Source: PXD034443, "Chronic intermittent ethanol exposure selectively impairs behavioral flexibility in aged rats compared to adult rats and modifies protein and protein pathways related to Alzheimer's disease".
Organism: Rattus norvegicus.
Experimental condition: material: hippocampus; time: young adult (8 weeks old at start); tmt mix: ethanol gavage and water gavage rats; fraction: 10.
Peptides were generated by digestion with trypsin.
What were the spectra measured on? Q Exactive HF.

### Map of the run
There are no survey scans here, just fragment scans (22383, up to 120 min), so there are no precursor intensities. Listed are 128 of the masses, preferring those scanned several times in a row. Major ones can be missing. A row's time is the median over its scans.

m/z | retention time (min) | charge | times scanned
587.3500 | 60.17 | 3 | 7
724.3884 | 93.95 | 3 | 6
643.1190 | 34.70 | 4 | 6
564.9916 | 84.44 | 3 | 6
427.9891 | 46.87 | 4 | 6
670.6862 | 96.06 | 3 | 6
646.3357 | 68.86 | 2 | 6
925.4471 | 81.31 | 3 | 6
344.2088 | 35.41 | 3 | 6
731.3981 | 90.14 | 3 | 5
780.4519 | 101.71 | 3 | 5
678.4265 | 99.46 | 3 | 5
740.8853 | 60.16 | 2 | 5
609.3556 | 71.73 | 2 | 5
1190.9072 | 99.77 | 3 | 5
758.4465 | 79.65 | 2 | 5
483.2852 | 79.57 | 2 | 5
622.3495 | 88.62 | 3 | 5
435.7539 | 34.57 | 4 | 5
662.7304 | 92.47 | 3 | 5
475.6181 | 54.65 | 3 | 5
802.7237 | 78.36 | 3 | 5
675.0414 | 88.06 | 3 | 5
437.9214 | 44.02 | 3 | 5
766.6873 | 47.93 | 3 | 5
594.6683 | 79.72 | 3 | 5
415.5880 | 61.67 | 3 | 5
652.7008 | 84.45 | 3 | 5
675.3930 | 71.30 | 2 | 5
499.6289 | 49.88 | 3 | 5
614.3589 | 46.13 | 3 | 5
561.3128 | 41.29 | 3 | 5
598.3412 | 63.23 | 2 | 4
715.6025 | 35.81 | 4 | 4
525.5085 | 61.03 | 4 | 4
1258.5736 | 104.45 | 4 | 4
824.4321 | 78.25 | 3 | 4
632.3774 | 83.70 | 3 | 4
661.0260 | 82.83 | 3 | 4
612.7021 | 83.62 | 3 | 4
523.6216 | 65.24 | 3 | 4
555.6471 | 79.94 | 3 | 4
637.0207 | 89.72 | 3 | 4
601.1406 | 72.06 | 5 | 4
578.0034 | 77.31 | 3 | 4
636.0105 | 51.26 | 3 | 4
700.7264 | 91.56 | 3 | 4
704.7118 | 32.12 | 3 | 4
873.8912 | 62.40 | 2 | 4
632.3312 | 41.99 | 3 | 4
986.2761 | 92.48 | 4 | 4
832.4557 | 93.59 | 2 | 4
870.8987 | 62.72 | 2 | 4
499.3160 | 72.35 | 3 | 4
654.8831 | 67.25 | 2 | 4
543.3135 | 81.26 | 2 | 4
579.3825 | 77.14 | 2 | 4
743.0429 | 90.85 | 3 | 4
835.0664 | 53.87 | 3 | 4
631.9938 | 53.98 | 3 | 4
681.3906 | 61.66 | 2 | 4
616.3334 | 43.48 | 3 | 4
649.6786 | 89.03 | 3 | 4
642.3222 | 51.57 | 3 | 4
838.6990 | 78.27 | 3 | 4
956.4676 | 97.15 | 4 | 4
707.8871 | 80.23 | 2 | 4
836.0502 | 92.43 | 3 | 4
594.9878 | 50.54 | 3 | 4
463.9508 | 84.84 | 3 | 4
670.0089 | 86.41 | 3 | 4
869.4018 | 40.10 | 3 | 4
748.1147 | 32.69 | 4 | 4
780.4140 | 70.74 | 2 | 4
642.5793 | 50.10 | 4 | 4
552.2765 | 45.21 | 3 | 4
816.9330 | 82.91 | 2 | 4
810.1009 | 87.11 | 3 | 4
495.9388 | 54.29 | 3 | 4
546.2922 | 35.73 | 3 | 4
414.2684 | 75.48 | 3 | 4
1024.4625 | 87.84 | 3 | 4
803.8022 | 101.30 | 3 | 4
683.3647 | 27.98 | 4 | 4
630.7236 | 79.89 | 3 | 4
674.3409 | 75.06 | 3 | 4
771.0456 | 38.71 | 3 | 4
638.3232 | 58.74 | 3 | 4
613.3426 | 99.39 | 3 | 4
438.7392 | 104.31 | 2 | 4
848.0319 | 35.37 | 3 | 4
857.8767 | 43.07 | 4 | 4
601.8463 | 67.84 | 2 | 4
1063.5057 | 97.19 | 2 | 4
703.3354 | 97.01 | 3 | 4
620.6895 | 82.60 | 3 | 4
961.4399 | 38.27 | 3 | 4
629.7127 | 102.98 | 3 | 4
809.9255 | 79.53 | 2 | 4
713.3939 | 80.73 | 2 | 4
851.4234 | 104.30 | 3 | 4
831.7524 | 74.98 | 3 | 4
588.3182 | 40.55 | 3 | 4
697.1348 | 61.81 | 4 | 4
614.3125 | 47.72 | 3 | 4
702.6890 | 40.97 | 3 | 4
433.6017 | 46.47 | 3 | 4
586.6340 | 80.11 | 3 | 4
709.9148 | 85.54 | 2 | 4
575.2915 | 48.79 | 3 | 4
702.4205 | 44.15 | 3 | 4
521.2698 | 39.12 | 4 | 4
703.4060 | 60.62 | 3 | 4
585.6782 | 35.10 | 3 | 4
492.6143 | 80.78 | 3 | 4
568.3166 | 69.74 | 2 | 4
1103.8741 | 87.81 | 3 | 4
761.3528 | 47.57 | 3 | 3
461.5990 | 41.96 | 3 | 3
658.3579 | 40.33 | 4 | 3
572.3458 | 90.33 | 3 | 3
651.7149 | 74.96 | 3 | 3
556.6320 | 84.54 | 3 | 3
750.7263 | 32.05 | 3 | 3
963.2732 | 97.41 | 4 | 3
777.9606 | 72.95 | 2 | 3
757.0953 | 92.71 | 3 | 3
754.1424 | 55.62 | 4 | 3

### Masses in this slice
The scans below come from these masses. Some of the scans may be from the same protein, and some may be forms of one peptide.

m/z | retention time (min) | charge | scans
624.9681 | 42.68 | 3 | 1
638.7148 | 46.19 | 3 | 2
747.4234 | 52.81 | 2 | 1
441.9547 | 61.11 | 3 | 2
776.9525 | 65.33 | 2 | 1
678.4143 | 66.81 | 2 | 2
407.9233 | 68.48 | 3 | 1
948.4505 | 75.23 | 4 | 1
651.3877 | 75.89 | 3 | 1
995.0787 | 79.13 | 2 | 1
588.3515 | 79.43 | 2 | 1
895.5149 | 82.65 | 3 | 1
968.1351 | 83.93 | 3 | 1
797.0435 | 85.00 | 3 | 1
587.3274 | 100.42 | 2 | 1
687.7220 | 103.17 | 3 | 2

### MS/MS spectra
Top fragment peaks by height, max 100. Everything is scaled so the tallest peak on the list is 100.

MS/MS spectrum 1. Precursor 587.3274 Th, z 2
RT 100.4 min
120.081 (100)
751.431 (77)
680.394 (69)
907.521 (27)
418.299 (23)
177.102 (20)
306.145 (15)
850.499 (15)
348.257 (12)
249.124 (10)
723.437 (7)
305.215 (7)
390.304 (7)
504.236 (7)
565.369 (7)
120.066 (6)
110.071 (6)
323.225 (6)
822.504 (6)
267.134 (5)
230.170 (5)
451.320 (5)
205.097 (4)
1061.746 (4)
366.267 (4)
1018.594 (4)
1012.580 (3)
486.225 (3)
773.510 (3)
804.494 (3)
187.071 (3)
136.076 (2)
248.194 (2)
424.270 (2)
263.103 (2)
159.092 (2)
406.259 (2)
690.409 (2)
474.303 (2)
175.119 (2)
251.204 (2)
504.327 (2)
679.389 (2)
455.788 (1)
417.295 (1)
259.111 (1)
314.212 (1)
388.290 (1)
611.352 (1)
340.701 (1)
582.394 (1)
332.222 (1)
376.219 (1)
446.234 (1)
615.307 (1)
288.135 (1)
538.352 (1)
Match: [+304.2071]-IFDAVGFT
Assignment confidence: 0.99
From: Neurochondrin (Ncdn, O35095)
What each peak is:
ion	m/z
y1+	120.066
imm F	120.081
internal GF-CO	177.102
internal DA	187.071
internal GF	205.097
y2-H2O+	249.124
internal FD	263.103
y2+	267.134
intact tag	305.215
y3-H2O+	306.145
a1+	390.304
b1+	418.299
b2+	565.369
b3+	680.394
a4+	723.437
b4+	751.431
a5+	822.504
b5+	850.499
b6+	907.521

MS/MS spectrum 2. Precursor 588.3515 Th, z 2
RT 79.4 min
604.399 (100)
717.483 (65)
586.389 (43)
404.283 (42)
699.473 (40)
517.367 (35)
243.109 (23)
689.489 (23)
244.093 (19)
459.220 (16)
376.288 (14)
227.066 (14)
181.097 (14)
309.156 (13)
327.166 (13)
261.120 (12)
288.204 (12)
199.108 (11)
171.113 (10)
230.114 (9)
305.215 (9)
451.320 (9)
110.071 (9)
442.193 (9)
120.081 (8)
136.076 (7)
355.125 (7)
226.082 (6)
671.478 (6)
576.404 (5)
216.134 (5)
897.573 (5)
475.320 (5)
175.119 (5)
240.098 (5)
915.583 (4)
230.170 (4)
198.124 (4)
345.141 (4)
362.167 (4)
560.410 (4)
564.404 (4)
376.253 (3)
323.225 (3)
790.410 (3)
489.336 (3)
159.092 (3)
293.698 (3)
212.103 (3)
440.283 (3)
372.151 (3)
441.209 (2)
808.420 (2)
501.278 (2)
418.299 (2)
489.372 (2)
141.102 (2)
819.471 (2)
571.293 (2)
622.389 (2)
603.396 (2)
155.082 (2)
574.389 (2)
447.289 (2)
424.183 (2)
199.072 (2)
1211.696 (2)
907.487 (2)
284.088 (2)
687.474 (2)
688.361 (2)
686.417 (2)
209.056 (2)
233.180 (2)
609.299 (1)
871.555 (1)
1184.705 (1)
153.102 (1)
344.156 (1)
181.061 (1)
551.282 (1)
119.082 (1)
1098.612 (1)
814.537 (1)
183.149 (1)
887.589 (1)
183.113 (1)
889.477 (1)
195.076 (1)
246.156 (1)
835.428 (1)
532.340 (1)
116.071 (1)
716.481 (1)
Match: [+304.2071]-VISLPTQN
Assignment confidence: 0.99
From: Syntaxin-binding protein 5 (Stxbp5, Q9WU70)
What each peak is:
ion	m/z
internal PT-CO	171.113
internal PT-H2O	181.097
internal PT	199.108
internal TQ-H2O	212.103
internal TQ	230.114
y2-H2O+	243.109
y2-NH3+	244.093
y2+	261.120
intact tag	305.215
internal PTQ-H2O	309.156
internal PTQ	327.166
y3-H2O+	344.156
y3-NH3+	345.141
y3+	362.167
a1+	376.288
b1+	404.283
y4-H2O+	441.209
y4-NH3+	442.193
y4+	459.220
a2+	489.372
b2+	517.367
a3+	576.404
b3-H2O+	586.389
b3+	604.399
a4+	689.489
b4-H2O+	699.473
b4+	717.483
b5+	814.537
a6+	887.589
b6-H2O+	897.573
b6+	915.583

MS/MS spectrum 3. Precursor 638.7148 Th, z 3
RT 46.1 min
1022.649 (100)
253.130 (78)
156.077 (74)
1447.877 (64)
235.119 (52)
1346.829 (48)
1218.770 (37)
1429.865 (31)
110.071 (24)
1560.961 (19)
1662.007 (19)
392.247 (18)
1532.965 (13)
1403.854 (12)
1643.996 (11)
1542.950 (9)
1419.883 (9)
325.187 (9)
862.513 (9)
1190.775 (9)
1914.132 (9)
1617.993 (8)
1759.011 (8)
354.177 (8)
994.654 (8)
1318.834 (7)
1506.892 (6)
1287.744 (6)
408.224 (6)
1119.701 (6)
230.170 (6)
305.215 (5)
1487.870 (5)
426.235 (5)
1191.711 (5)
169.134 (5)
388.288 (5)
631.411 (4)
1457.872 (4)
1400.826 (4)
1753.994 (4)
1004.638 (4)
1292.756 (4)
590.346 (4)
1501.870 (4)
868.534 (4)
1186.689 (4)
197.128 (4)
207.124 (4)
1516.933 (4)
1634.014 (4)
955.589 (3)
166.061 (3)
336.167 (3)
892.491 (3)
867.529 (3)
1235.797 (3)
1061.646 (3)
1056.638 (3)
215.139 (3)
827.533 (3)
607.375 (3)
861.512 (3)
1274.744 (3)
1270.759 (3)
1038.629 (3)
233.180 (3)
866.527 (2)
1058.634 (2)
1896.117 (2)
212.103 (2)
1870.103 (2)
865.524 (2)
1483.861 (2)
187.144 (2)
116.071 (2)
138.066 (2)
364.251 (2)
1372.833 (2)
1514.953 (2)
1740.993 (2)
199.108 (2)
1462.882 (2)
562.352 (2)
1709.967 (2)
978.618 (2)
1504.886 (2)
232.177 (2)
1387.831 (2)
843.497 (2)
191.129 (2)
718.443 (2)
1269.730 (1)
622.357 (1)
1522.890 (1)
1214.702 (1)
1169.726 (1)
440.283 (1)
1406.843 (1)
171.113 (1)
Match: [+304.2071]-SPTK[+304.2071]PVQTITPH
Assignment confidence: 0.99
From: Syntaxin-binding protein 5 (Stxbp5, Q9WU70)
What each peak is:
ion	m/z
imm H	110.071
y1-H2O+	138.066
y1+	156.077
internal PV-CO	169.134
internal PT-CO	171.113
internal TI-CO	187.144
internal PV	197.128
internal PT	199.108
internal TI	215.139
y2-H2O+	235.119
y2+	253.130
intact tag	305.215
internal PVQ	325.187
y3-H2O+	336.167
y3+	354.177
a1+	364.251
b1+	392.247
internal PVQT	426.235
a3+	562.352
b3+	590.346
internal PTK[+304.2071]	631.411
internal PTK[+304.2071]PV	827.533
y8+	892.491
internal PTK[+304.2071]PVQ	955.589
a4+	994.654
b4-H2O+	1004.638
b4+	1022.649
b5+	1119.701
a6+	1190.775
b6+	1218.770
a7+	1318.834
b7+	1346.829
a8+	1419.883
b8-H2O+	1429.865
b8+	1447.877
y11-H2O+	1504.886
y11+	1522.890
a9+	1532.965
b9-H2O+	1542.950
b9+	1560.961
a10+	1634.014
b10-H2O+	1643.996
b10+	1662.007
precursor+	1914.132

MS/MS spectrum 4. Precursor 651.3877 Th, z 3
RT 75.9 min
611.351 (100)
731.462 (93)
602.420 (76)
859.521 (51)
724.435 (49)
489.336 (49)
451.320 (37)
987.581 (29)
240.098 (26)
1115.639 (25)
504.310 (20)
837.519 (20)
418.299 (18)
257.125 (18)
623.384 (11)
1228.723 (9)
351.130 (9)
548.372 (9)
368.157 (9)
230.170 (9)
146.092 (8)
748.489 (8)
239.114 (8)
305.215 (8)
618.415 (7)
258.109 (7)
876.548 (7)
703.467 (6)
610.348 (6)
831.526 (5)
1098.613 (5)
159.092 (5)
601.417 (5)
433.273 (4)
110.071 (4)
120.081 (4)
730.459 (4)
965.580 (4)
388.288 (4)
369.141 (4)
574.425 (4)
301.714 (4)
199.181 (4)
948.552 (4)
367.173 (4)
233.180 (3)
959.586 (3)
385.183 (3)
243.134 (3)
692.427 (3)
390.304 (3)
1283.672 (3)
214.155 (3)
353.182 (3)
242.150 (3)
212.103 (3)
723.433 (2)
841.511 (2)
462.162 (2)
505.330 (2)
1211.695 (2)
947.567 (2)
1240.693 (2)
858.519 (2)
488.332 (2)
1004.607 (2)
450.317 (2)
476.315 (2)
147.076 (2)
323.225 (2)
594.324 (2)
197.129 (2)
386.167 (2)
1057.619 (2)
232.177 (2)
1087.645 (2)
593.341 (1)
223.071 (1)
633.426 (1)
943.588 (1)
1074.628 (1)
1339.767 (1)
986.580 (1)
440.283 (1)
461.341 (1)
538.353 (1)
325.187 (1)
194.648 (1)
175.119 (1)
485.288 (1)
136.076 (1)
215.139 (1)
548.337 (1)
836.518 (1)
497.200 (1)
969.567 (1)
Match: [+304.2071]-LALEQQQLIC[+57.0215]K[+304.2071]
Assignment confidence: 0.99
From: Calcium homeostasis endoplasmic reticulum protein (Cherp, D3ZAX5)
What each peak is:
ion	m/z
internal QL-CO	214.155
internal LE-CO	215.139
internal EQ-H2O	240.098
internal QL	242.150
internal LE	243.134
internal QQ	257.125
internal EQ	258.109
intact tag	305.215
internal EQQ-H2O	368.157
internal QQQ	385.183
internal EQQ	386.167
a1+	390.304
b1+	418.299
y1+	451.320
a2+	461.341
b2+	489.336
a3+	574.425
y2-H2O+	593.341
y2-NH3+	594.324
b3+	602.420
y2+	611.351
a4+	703.467
y3+	724.435
b4+	731.462
a5+	831.526
y4+	837.519
b5-H2O+	841.511
b5+	859.521
y5-NH3+	948.552
a6+	959.586
y5+	965.580
b6-H2O+	969.567
b6+	987.581
a7+	1087.645
b7-NH3+	1098.613
b7+	1115.639
b8-NH3+	1211.695
b8+	1228.723

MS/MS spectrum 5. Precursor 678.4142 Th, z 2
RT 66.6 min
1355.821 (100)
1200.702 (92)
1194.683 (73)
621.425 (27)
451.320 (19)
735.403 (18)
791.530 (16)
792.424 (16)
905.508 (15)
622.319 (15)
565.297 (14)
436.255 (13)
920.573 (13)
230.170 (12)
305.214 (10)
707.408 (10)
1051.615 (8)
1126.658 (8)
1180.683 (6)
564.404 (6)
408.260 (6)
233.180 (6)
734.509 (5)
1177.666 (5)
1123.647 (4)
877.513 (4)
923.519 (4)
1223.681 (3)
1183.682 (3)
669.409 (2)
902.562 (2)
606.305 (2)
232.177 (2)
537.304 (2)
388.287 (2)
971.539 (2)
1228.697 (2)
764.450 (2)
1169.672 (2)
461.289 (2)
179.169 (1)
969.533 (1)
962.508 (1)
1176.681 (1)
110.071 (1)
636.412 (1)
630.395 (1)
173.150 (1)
Match: [+304.2071]-MEGIGLK[+304.2071]
Assignment confidence: 0.99
From: PRA1 family protein 3 (Arl6ip5, Q9ES40)
What each peak is:
ion	m/z
intact tag	305.214
a1+	408.260
b1+	436.255
y1+	451.320
a2+	537.304
y2+	564.404
b2+	565.297
y3+	621.425
b3+	622.319
precursor-H2O++	669.409
a4+	707.408
y4+	734.509
b4+	735.403
y5+	791.530
b5+	792.424
a6+	877.513
y6-H2O+	902.562
b6+	905.508
y6+	920.573
precursor+	1355.821

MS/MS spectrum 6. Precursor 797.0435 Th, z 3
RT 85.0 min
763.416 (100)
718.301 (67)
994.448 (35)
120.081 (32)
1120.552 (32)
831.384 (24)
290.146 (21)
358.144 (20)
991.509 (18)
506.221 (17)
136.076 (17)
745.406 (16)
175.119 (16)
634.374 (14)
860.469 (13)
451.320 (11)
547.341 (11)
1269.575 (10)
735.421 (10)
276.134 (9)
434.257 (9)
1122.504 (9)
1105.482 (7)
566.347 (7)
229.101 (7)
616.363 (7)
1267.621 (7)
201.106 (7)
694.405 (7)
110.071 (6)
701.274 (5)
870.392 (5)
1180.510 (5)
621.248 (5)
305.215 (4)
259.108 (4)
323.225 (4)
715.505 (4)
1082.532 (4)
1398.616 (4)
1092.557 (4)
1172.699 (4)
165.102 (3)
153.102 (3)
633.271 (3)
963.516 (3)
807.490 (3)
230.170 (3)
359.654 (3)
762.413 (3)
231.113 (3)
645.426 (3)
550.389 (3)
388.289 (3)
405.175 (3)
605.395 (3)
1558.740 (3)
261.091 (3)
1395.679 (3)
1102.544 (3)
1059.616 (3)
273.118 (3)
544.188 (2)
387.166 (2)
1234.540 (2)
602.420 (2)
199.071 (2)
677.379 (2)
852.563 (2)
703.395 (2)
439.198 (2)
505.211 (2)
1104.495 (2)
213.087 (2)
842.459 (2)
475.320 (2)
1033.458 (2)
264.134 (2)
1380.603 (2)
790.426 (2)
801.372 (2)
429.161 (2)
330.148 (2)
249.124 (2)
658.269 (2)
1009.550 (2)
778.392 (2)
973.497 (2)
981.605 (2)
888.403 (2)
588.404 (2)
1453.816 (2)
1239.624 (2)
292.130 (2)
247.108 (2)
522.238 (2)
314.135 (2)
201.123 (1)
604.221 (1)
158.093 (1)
Match: [+304.2071]-ELSEPMEFQYLPDTDDR
Assignment confidence: 0.99
From: Transcription factor p65 (Rela, Q7TQN4)
What each peak is:
ion	m/z
imm F	120.081
imm Y	136.076
y1-NH3+	158.093
y1+	175.119
internal PM-CO	201.106
internal LS	201.123
internal PD	213.087
internal PM	229.101
internal ME	261.091
internal QY-CO	264.134
y2-NH3+	273.118
internal FQ	276.134
y2+	290.146
internal QY	292.130
intact tag	305.215
internal SEP	314.135
internal EPM	358.144
y6++	359.654
y3-H2O+	387.166
y3+	405.175
internal PDTD	429.161
b1+	434.257
internal FQY	439.198
internal PMEF	505.211
y4+	506.221
internal PDTDD	544.188
b2+	547.341
y5-NH3+	604.221
b3-H2O+	616.363
y5+	621.248
internal PMEFQ	633.271
b3+	634.374
y6-NH3+	701.274
y6+	718.301
a4+	735.421
b4-H2O+	745.406
b4+	763.416
y7+	831.384
b5-H2O+	842.459
b5+	860.469
a6+	963.516
b6-H2O+	973.497
b6+	991.509
y8+	994.448
a7+	1092.557
b7-H2O+	1102.544
y9-H2O+	1104.495
y9-NH3+	1105.482
b7+	1120.552
y9+	1122.504
a8+	1239.624
b8+	1267.621
y10+	1269.575
y11-H2O+	1380.603
b9+	1395.679
y11+	1398.616
b10+	1558.740

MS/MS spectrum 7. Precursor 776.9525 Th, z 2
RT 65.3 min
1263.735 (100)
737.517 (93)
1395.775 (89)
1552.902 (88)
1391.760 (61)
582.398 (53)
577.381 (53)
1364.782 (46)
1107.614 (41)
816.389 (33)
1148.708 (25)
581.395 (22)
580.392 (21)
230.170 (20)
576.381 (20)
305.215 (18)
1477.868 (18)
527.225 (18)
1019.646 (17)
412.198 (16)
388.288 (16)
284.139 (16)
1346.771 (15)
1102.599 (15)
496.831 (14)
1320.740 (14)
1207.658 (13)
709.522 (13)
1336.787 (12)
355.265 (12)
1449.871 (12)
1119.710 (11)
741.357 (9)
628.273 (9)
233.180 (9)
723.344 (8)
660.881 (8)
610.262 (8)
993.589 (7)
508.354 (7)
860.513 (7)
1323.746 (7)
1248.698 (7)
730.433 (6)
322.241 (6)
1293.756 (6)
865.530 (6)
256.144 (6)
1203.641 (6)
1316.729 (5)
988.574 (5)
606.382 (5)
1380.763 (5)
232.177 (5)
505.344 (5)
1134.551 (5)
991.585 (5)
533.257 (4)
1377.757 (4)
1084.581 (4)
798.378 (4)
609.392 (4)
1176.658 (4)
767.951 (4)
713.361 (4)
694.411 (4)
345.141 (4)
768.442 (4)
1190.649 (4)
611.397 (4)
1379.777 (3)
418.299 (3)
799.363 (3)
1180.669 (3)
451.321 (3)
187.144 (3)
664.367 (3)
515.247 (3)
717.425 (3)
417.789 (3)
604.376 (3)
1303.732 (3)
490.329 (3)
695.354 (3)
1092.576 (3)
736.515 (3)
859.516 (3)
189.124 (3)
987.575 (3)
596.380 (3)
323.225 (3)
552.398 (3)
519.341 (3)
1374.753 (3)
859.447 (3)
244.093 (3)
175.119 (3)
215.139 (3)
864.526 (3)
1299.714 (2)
Match: [+304.2071]-K[+304.2071]PWQDTLG
Assignment confidence: 0.95
From: OXA1L, mitochondrial inner membrane protein (Oxa1l, D3ZRH1)
What each peak is:
ion	m/z
y2+	189.124
intact tag	305.215
internal QDT	345.141
internal PWQ	412.198
y5-H2O+	515.247
internal PWQD	527.225
y5+	533.257
internal PWQDT	628.273
a1+	709.522
b7-H2O++	730.433
b1+	737.517
internal PWQDTL	741.357
precursor-H2O++	767.951
precursor-NH3++	768.442
y7-H2O+	798.378
y7-NH3+	799.363
y7+	816.389
b4+	1148.708
b5+	1263.735
a6+	1336.787
b6-H2O+	1346.771
b6+	1364.782
a7+	1449.871
b7+	1477.868
precursor+	1552.902

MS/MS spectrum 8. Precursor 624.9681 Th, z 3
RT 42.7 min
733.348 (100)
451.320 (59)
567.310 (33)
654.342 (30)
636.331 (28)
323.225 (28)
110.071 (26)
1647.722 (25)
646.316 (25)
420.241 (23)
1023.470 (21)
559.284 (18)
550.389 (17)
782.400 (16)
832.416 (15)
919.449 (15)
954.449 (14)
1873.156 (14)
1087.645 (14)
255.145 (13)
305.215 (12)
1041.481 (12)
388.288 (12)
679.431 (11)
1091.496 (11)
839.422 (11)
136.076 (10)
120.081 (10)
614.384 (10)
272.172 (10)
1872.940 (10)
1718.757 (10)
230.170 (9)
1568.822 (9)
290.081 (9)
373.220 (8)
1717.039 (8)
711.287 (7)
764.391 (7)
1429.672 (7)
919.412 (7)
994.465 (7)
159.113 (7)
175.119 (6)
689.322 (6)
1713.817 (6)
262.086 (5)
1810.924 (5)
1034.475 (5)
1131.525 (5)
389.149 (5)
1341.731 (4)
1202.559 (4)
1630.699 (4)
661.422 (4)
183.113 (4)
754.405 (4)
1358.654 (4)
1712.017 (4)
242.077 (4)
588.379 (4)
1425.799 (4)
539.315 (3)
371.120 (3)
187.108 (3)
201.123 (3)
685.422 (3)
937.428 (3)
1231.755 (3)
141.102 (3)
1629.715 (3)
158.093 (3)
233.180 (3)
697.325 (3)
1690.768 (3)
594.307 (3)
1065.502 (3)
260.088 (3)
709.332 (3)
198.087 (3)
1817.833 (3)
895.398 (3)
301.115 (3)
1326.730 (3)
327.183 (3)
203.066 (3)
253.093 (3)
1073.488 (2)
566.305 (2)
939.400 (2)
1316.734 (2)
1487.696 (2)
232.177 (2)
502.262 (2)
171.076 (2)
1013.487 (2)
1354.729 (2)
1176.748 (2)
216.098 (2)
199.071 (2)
Match: [+304.2071]-DFSQGDSVSSGETPR
Assignment confidence: 0.99
From: RNA polymerase II-associated protein 3 (Rpap3, Q68FQ7)
What each peak is:
ion	m/z
imm F	120.081
y1-NH3+	158.093
internal SV-CO	159.113
y1+	175.119
internal SV	187.108
internal SQ-H2O	198.087
internal DS	203.066
internal SQ	216.098
internal GDS-H2O	242.077
y2-NH3+	255.145
internal GDS	260.088
y2+	272.172
internal QGD	301.115
intact tag	305.215
y3+	373.220
b1+	420.241
y4+	502.262
a2+	539.315
y5+	559.284
b2+	567.310
b3-H2O+	636.331
y6+	646.316
b3+	654.342
y7+	733.348
a4+	754.405
b4-H2O+	764.391
b4+	782.400
y8+	832.416
b5+	839.422
y9+	919.449
b6-NH3+	937.428
b6+	954.449
a7+	1013.487
b7-H2O+	1023.470
y10+	1034.475
b7+	1041.481
y11-H2O+	1073.488
y11+	1091.496

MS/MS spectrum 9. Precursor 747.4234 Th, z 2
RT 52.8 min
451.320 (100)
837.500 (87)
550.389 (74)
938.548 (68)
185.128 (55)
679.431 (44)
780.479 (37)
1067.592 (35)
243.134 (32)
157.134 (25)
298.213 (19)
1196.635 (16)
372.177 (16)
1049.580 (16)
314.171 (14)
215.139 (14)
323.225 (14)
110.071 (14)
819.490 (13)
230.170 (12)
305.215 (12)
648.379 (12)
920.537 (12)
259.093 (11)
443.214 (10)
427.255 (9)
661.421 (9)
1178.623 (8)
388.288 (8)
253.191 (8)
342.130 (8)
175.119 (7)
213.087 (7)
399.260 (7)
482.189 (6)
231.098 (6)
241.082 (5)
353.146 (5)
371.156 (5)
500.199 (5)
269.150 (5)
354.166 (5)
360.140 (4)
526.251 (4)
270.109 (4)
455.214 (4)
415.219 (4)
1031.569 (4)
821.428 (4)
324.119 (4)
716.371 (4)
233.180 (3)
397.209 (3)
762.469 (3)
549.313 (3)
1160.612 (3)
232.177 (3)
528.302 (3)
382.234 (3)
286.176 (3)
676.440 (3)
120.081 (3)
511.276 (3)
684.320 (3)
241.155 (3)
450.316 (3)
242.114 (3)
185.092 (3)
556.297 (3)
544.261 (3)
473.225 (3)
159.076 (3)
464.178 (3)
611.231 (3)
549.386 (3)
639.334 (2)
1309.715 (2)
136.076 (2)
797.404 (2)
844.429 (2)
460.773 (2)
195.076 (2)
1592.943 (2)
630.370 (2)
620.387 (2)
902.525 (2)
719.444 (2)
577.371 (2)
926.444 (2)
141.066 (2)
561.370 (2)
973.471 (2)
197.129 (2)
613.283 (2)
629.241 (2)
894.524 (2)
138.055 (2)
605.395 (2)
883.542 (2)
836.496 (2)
Match: LALEETGTEVK[+304.2071]
Assignment confidence: 0.99
From: Neurochondrin (Ncdn, O35095)
What each peak is:
ion	m/z
internal TG-H2O	141.066
a2+	157.134
internal TG	159.076
b2+	185.128
internal ET-H2O	213.087
internal LE-CO	215.139
internal ET	231.098
internal EE-H2O	241.082
internal LE	243.134
internal EE	259.093
b3+	298.213
intact tag	305.215
internal ALE	314.171
internal EET-H2O	342.130
internal LEE-H2O	354.166
internal EET	360.140
internal LEE	372.177
a4+	399.260
b4+	427.255
internal ALEE	443.214
y1+	451.320
y6-H2O++	460.773
internal LEET	473.225
a5+	528.302
y2+	550.389
b5+	556.297
b6-H2O+	639.334
y3-H2O+	661.421
y3+	679.431
y4-H2O+	762.469
y4+	780.479
b8-H2O+	797.404
y5-H2O+	819.490
y5+	837.500
y6-H2O+	920.537
b9-H2O+	926.444
y6+	938.548
y7-H2O+	1049.580
y7+	1067.592
y8-H2O+	1178.623
y8+	1196.635
y9+	1309.715

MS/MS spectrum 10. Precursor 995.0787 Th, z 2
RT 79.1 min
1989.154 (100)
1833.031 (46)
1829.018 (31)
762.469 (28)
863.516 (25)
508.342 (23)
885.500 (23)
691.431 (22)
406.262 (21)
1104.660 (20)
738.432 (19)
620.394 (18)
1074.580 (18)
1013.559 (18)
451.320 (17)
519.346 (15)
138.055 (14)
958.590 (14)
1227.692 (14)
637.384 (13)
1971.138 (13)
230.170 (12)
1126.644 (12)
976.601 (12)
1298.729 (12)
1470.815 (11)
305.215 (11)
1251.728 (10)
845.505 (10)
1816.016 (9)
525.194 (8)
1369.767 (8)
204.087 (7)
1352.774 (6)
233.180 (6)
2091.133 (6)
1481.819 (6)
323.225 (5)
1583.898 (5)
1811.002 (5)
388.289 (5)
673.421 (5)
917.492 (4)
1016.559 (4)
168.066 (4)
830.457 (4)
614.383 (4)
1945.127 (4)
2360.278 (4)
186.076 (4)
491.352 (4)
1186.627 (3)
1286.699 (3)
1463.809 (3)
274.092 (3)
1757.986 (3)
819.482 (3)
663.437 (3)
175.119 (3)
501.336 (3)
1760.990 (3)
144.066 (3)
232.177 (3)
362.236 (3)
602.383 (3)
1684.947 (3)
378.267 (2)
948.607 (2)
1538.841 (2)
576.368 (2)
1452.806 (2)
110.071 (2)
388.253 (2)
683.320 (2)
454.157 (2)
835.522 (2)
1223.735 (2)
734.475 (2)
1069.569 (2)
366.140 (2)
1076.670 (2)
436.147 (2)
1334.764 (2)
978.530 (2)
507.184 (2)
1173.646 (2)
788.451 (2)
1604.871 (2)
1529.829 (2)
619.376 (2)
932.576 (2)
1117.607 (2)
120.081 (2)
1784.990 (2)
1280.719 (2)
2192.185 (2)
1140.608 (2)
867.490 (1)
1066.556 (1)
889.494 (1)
Match: [+304.2071]-TITAATLQFTEGK[+304.2071]
Assignment confidence: 0.99
From: Spectrin beta chain (LOC314251, A6HCB4)
What each peak is:
ion	m/z
imm F	120.081
intact tag	305.215
a1+	378.267
b1+	406.262
y1+	451.320
a2+	491.352
b2-H2O+	501.336
y2+	508.342
b2+	519.346
b3-H2O+	602.383
y3-H2O+	619.376
b3+	620.394
y3+	637.384
a4+	663.437
b4-H2O+	673.421
b4+	691.431
a5+	734.475
y4+	738.432
b5+	762.469
a6+	835.522
b6-H2O+	845.505
b6+	863.516
y5-H2O+	867.490
y5+	885.500
a7+	948.607
b7-H2O+	958.590
b7+	976.601
y6+	1013.559
a8+	1076.670
b8+	1104.660
y7+	1126.644
a9+	1223.735
y8+	1227.692
b9+	1251.728
y9-H2O+	1280.719
y9+	1298.729
b10-H2O+	1334.764
b10+	1352.774
y10+	1369.767
y11-H2O+	1452.806
b11-H2O+	1463.809
y11+	1470.815
b11+	1481.819
b12+	1538.841
y12+	1583.898
precursor+	1989.154

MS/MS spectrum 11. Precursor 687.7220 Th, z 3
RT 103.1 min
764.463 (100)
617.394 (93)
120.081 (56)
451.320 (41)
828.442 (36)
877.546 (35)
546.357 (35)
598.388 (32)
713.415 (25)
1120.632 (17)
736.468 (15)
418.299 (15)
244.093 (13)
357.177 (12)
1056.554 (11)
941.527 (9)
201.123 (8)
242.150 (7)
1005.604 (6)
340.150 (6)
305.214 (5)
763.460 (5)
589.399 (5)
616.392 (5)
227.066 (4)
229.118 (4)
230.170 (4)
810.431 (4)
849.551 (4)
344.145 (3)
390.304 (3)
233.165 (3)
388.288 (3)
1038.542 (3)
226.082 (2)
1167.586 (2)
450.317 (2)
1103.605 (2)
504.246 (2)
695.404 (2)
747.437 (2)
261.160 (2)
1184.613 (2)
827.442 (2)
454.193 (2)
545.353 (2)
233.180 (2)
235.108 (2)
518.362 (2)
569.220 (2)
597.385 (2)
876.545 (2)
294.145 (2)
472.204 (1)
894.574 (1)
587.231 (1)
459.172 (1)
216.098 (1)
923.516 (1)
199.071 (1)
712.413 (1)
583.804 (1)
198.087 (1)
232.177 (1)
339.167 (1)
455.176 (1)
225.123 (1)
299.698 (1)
Match: [+304.2071]-LQAFLQDLDDFK[+304.2071]
Assignment confidence: 0.99
From: Spectrin beta chain (LOC314251, A6HCB4)
What each peak is:
ion	m/z
imm F	120.081
internal DL-CO	201.123
internal QD-CO	216.098
internal DL	229.118
internal FL-CO	233.165
internal LQ	242.150
internal QD	244.093
internal FL	261.160
y2++	299.698
intact tag	305.214
internal DLD	344.145
internal LQD	357.177
a1+	390.304
b1+	418.299
y1+	451.320
internal DLDD	459.172
internal QDLD	472.204
internal FLQD	504.246
a2+	518.362
b2+	546.357
y7-H2O++	583.804
a3+	589.399
y2+	598.388
b3+	617.394
y3-H2O+	695.404
y3+	713.415
a4+	736.468
b4-NH3+	747.437
b4+	764.463
y4-H2O+	810.431
y4+	828.442
a5+	849.551
b5+	877.546
y5-H2O+	923.516
y5+	941.527
b6+	1005.604
y6-H2O+	1038.542
y6+	1056.554
b7-NH3+	1103.605
b7+	1120.632
y7-NH3+	1167.586
y7+	1184.613

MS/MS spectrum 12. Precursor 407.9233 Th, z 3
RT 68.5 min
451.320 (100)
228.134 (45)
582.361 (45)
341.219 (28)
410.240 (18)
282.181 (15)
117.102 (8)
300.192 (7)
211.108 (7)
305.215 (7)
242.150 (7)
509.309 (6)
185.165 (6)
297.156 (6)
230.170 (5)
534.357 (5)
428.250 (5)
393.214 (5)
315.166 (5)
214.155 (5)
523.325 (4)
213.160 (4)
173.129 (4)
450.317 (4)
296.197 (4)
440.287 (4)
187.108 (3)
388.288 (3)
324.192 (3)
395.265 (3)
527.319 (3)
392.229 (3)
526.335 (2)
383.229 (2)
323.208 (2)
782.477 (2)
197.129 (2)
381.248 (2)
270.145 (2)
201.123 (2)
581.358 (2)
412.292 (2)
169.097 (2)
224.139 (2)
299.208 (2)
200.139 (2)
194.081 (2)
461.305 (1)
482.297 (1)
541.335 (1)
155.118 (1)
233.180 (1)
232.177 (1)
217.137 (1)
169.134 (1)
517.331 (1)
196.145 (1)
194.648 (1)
Match: VQLVSIMK[+304.2071]
Assignment confidence: 0.99
From: Neurochondrin (Ncdn, O35095)
What each peak is:
ion	m/z
internal VS-H2O	169.097
internal SI-CO	173.129
internal LV-CO	185.165
internal VS	187.108
a2+	200.139
internal SI	201.123
b2-NH3+	211.108
internal LV	213.160
internal QL-CO	214.155
b2+	228.134
internal QL	242.150
internal LVS-H2O	282.181
internal LVS	300.192
intact tag	305.215
b3-H2O+	323.208
b3-NH3+	324.192
b3+	341.219
y4-NH3++	383.229
a4+	412.292
internal QLVS	428.250
b4+	440.287
y1+	451.320
b5-H2O+	509.309
b5+	527.319
y2+	582.361
y4+	782.477

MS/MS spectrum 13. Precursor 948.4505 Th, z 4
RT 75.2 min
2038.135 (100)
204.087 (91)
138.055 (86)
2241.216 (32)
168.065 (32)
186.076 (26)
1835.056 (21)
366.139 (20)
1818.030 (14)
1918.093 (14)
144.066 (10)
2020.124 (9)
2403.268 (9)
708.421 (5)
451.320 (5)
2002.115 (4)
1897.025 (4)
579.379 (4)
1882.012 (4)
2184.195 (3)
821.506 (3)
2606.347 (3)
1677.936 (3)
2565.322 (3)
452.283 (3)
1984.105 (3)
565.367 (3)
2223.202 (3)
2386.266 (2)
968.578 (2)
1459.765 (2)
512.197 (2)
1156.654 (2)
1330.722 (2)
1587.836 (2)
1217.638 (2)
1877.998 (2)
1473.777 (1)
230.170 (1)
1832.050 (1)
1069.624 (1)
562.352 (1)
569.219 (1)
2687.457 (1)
Match: [+304.2071]-FINSTFLEQK[+304.2071] plus an N-glycan near 1956 Da; its composition is open
Assignment confidence: 0.90
From: Synaptic vesicle glycoprotein 2B (Sv2b, Q63564)
What each peak is:
ion	m/z
ox HexNAc fragment	138.055
ox HexNAc fragment	144.066
ox HexNAc-2H2O	168.065
ox HexNAc-H2O	186.076
ox HexNAc	204.087
ox HexHexNAc	366.139
y1+	451.320
b1+	452.283
ox HexHexNAcFuc	512.197
y2-NH3+	562.352
b2+	565.367
y2+	579.379
y3+	708.421
y4+	821.506
y5+	968.578
y6+	1069.624
y7+	1156.654
Y0+	1835.056
Y1+	2038.135
Y1+Fuc+	2184.195
Y2+	2241.216
Y3+	2403.268
Y4+	2565.322

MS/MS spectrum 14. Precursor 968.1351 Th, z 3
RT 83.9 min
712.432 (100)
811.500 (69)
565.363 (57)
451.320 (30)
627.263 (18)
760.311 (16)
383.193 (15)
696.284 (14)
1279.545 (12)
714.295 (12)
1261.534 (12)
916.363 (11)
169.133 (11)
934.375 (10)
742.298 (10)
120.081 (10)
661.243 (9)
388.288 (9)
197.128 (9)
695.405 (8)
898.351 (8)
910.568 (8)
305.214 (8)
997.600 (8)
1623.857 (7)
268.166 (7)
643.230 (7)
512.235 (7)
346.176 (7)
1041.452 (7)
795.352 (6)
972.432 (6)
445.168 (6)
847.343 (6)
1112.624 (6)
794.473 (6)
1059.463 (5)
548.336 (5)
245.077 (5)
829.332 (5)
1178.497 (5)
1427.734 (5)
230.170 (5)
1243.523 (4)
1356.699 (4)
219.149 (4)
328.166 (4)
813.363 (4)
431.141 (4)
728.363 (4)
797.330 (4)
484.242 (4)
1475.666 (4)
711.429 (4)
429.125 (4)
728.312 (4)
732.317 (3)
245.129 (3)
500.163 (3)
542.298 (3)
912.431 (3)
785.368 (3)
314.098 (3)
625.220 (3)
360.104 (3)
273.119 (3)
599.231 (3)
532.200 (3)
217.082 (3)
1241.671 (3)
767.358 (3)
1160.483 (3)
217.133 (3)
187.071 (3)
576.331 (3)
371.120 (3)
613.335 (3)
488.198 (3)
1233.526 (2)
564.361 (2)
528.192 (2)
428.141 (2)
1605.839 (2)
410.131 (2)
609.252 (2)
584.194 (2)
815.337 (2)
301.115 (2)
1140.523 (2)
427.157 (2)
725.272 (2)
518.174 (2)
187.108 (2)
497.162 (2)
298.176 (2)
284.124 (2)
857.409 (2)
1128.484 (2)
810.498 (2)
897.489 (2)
Match: SGQGDSEVSSPFTPVADEDSVVFNK[+304.2071]
Assignment confidence: 0.99
From: RAB GTPase activating protein 1 (Rabgap1, D3ZX42)
What each peak is:
ion	m/z
imm F	120.081
internal PV-CO	169.133
internal AD	187.071
internal VS	187.108
internal PV	197.128
internal SE	217.082
internal PF-CO	217.133
internal DE	245.077
internal PF	245.129
internal PVA	268.166
b3+	273.119
internal TPV	298.176
internal QGD	301.115
intact tag	305.214
internal PFT-H2O	328.166
internal PFT	346.176
internal DED	360.104
internal PVAD	383.193
b5-H2O+	427.157
b5-NH3+	428.141
internal ADED	431.141
b5+	445.168
y1+	451.320
internal PVADE	512.235
b6+	532.200
internal PFTPV	542.298
y2-NH3+	548.336
y2+	565.363
internal PFTPVA	613.335
internal PVADED	627.263
b7-H2O+	643.230
b7+	661.243
y3-NH3+	695.405
y3+	712.432
a8+	732.317
b8-H2O+	742.298
b8+	760.311
y4-NH3+	794.473
y4+	811.500
b9-H2O+	829.332
b9+	847.343
y5+	910.568
b10-H2O+	916.363
b10+	934.375
y6+	997.600
y7+	1112.624
b12-H2O+	1160.483
b12+	1178.497
y8+	1241.671
b13-H2O+	1261.534
b13+	1279.545
y9+	1356.699
y10+	1427.734
b15+	1475.666
y12-H2O+	1605.839
y12+	1623.857

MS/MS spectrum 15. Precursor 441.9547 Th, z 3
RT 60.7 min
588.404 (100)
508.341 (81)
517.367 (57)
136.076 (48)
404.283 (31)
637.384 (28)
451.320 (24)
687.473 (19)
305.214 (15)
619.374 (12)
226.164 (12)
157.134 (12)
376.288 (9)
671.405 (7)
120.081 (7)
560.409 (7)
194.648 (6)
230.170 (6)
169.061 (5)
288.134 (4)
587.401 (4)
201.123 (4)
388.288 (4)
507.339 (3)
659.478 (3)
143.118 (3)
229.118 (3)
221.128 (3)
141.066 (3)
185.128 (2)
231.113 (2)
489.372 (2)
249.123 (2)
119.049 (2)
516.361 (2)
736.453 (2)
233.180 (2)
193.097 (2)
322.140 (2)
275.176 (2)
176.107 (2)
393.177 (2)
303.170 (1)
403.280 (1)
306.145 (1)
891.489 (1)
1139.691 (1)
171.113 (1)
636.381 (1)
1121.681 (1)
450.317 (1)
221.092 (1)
Match: [+304.2071]-VLAVEGK[+304.2071]
Assignment confidence: 0.99
From: Spectrin beta chain (LOC314251, A6HCB4)
What each peak is:
ion	m/z
internal AV-CO	143.118
internal LA-CO	157.134
internal AV	171.113
internal LA	185.128
internal VE-CO	201.123
y1++	226.164
internal VE	229.118
intact tag	305.214
a1+	376.288
b1+	404.283
y1+	451.320
a2+	489.372
y2+	508.341
b2+	517.367
a3+	560.409
b3+	588.404
y3-H2O+	619.374
y3+	637.384
a4+	659.478
b4+	687.473
y4+	736.453

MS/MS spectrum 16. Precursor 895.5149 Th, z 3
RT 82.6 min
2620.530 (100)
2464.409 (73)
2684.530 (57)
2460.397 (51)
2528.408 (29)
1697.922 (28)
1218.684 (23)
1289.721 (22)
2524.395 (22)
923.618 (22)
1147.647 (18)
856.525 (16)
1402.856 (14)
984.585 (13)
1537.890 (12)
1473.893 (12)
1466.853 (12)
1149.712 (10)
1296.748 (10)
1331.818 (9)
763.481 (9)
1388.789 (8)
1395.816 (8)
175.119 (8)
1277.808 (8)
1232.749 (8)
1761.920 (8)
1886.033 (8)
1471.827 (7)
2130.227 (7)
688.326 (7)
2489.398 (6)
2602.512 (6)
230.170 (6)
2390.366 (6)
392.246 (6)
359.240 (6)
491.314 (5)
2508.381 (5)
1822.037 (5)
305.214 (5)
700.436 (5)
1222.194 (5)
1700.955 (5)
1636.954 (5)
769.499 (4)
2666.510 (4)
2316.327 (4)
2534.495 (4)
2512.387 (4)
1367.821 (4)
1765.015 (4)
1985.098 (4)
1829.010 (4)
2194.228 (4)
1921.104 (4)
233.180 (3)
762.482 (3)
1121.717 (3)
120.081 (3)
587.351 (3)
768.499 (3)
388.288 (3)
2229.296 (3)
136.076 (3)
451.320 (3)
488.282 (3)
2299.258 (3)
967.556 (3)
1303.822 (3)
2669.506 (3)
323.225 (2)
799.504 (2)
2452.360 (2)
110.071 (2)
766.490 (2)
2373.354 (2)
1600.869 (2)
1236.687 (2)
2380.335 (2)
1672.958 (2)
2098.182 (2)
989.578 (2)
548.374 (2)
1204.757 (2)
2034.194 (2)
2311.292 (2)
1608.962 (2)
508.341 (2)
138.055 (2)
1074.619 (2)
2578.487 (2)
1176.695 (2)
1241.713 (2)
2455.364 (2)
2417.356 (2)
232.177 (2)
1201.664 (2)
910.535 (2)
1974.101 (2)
Match: [+304.2071]-SVK[+304.2071]PEM[+15.9949]VAAYQGVLVELAR
Assignment confidence: 0.99
From: Neurochondrin (Ncdn, O35095)
What each peak is:
ion	m/z
imm Y	136.076
y1+	175.119
intact tag	305.214
y3+	359.240
b1+	392.246
y4+	488.282
b2+	491.314
y5+	587.351
y6+	700.436
y7+	799.504
y8+	856.525
b3+	923.618
y9-NH3+	967.556
y9+	984.585
a5+	1121.717
y10+	1147.647
b5+	1149.712
y11-NH3+	1201.664
y11+	1218.684
b6-CH4SO+	1232.749
y12+	1289.721
b6+	1296.748
b7-CH4SO+	1331.818
a7+	1367.821
y13+	1388.789
b7+	1395.816
b8-CH4SO+	1402.856
b8+	1466.853
y14-CH4SO+	1471.827
b9-CH4SO+	1473.893
b9+	1537.890
y15-CH4SO+	1600.869
b10-CH4SO+	1636.954
a10+	1672.958
y16-CH4SO+	1697.922
b10+	1700.955
y16+	1761.920
b11-CH4SO+	1765.015
b12-CH4SO+	1822.037
b11+	1829.010
b12+	1886.033
b13-CH4SO+	1921.104
b13+	1985.098
b14-CH4SO+	2034.194
b14+	2098.182
y17-CH4SO+	2130.227
y17+	2194.228
y18-CH4SO+	2229.296
precursor+	2684.530

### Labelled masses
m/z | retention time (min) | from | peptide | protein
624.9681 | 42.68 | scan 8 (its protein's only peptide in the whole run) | [+304.2071]-DFSQGDSVSSGETPR | Rpap3 (rests on one peptide)
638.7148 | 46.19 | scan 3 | [+304.2071]-SPTK[+304.2071]PVQTITPH | Stxbp5
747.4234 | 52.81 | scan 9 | LALEETGTEVK[+304.2071] | Ncdn
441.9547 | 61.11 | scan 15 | [+304.2071]-VLAVEGK[+304.2071] | Spectrin beta chain (A6HCB4)
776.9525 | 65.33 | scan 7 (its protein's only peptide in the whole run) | [+304.2071]-K[+304.2071]PWQDTLG | Oxa1l (rests on one peptide)
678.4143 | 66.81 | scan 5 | [+304.2071]-MEGIGLK[+304.2071] | Arl6ip5
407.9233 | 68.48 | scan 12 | VQLVSIMK[+304.2071] | Ncdn
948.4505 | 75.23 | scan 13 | [+304.2071]-FINSTFLEQK[+304.2071], glycosylated (about 1956 Da of glycan, composition uncertain) | Sv2b
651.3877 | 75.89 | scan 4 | [+304.2071]-LALEQQQLIC[+57.0215]K[+304.2071] | Cherp
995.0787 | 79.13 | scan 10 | [+304.2071]-TITAATLQFTEGK[+304.2071] | Spectrin beta chain (A6HCB4)
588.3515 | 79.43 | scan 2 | [+304.2071]-VISLPTQN | Stxbp5
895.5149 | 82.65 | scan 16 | [+304.2071]-SVK[+304.2071]PEM[+15.9949]VAAYQGVLVELAR | Ncdn
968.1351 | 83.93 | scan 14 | SGQGDSEVSSPFTPVADEDSVVFNK[+304.2071] | Rabgap1
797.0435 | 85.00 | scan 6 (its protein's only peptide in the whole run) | [+304.2071]-ELSEPMEFQYLPDTDDR | Rela (rests on one peptide)
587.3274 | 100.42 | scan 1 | [+304.2071]-IFDAVGFT | Ncdn
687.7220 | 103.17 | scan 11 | [+304.2071]-LQAFLQDLDDFK[+304.2071] | Spectrin beta chain (A6HCB4)

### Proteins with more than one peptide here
- Scans 1, 9, 12 and 16: 4 peptides of Neurochondrin (Ncdn, O35095). These scans cover residues 76-83, 320-330, 362-369 and 678-696 of its 729 residues.
- Scans 2 and 3: 2 peptides of Syntaxin-binding protein 5 (Stxbp5, Q9WU70). These scans cover residues 269-280 and 926-933 of its 1152 residues.
- Scans 10, 11 and 15: 3 peptides of Spectrin beta chain (LOC314251, A6HCB4). These scans cover residues 282-288, 586-598 and 1063-1074 of its 2347 residues.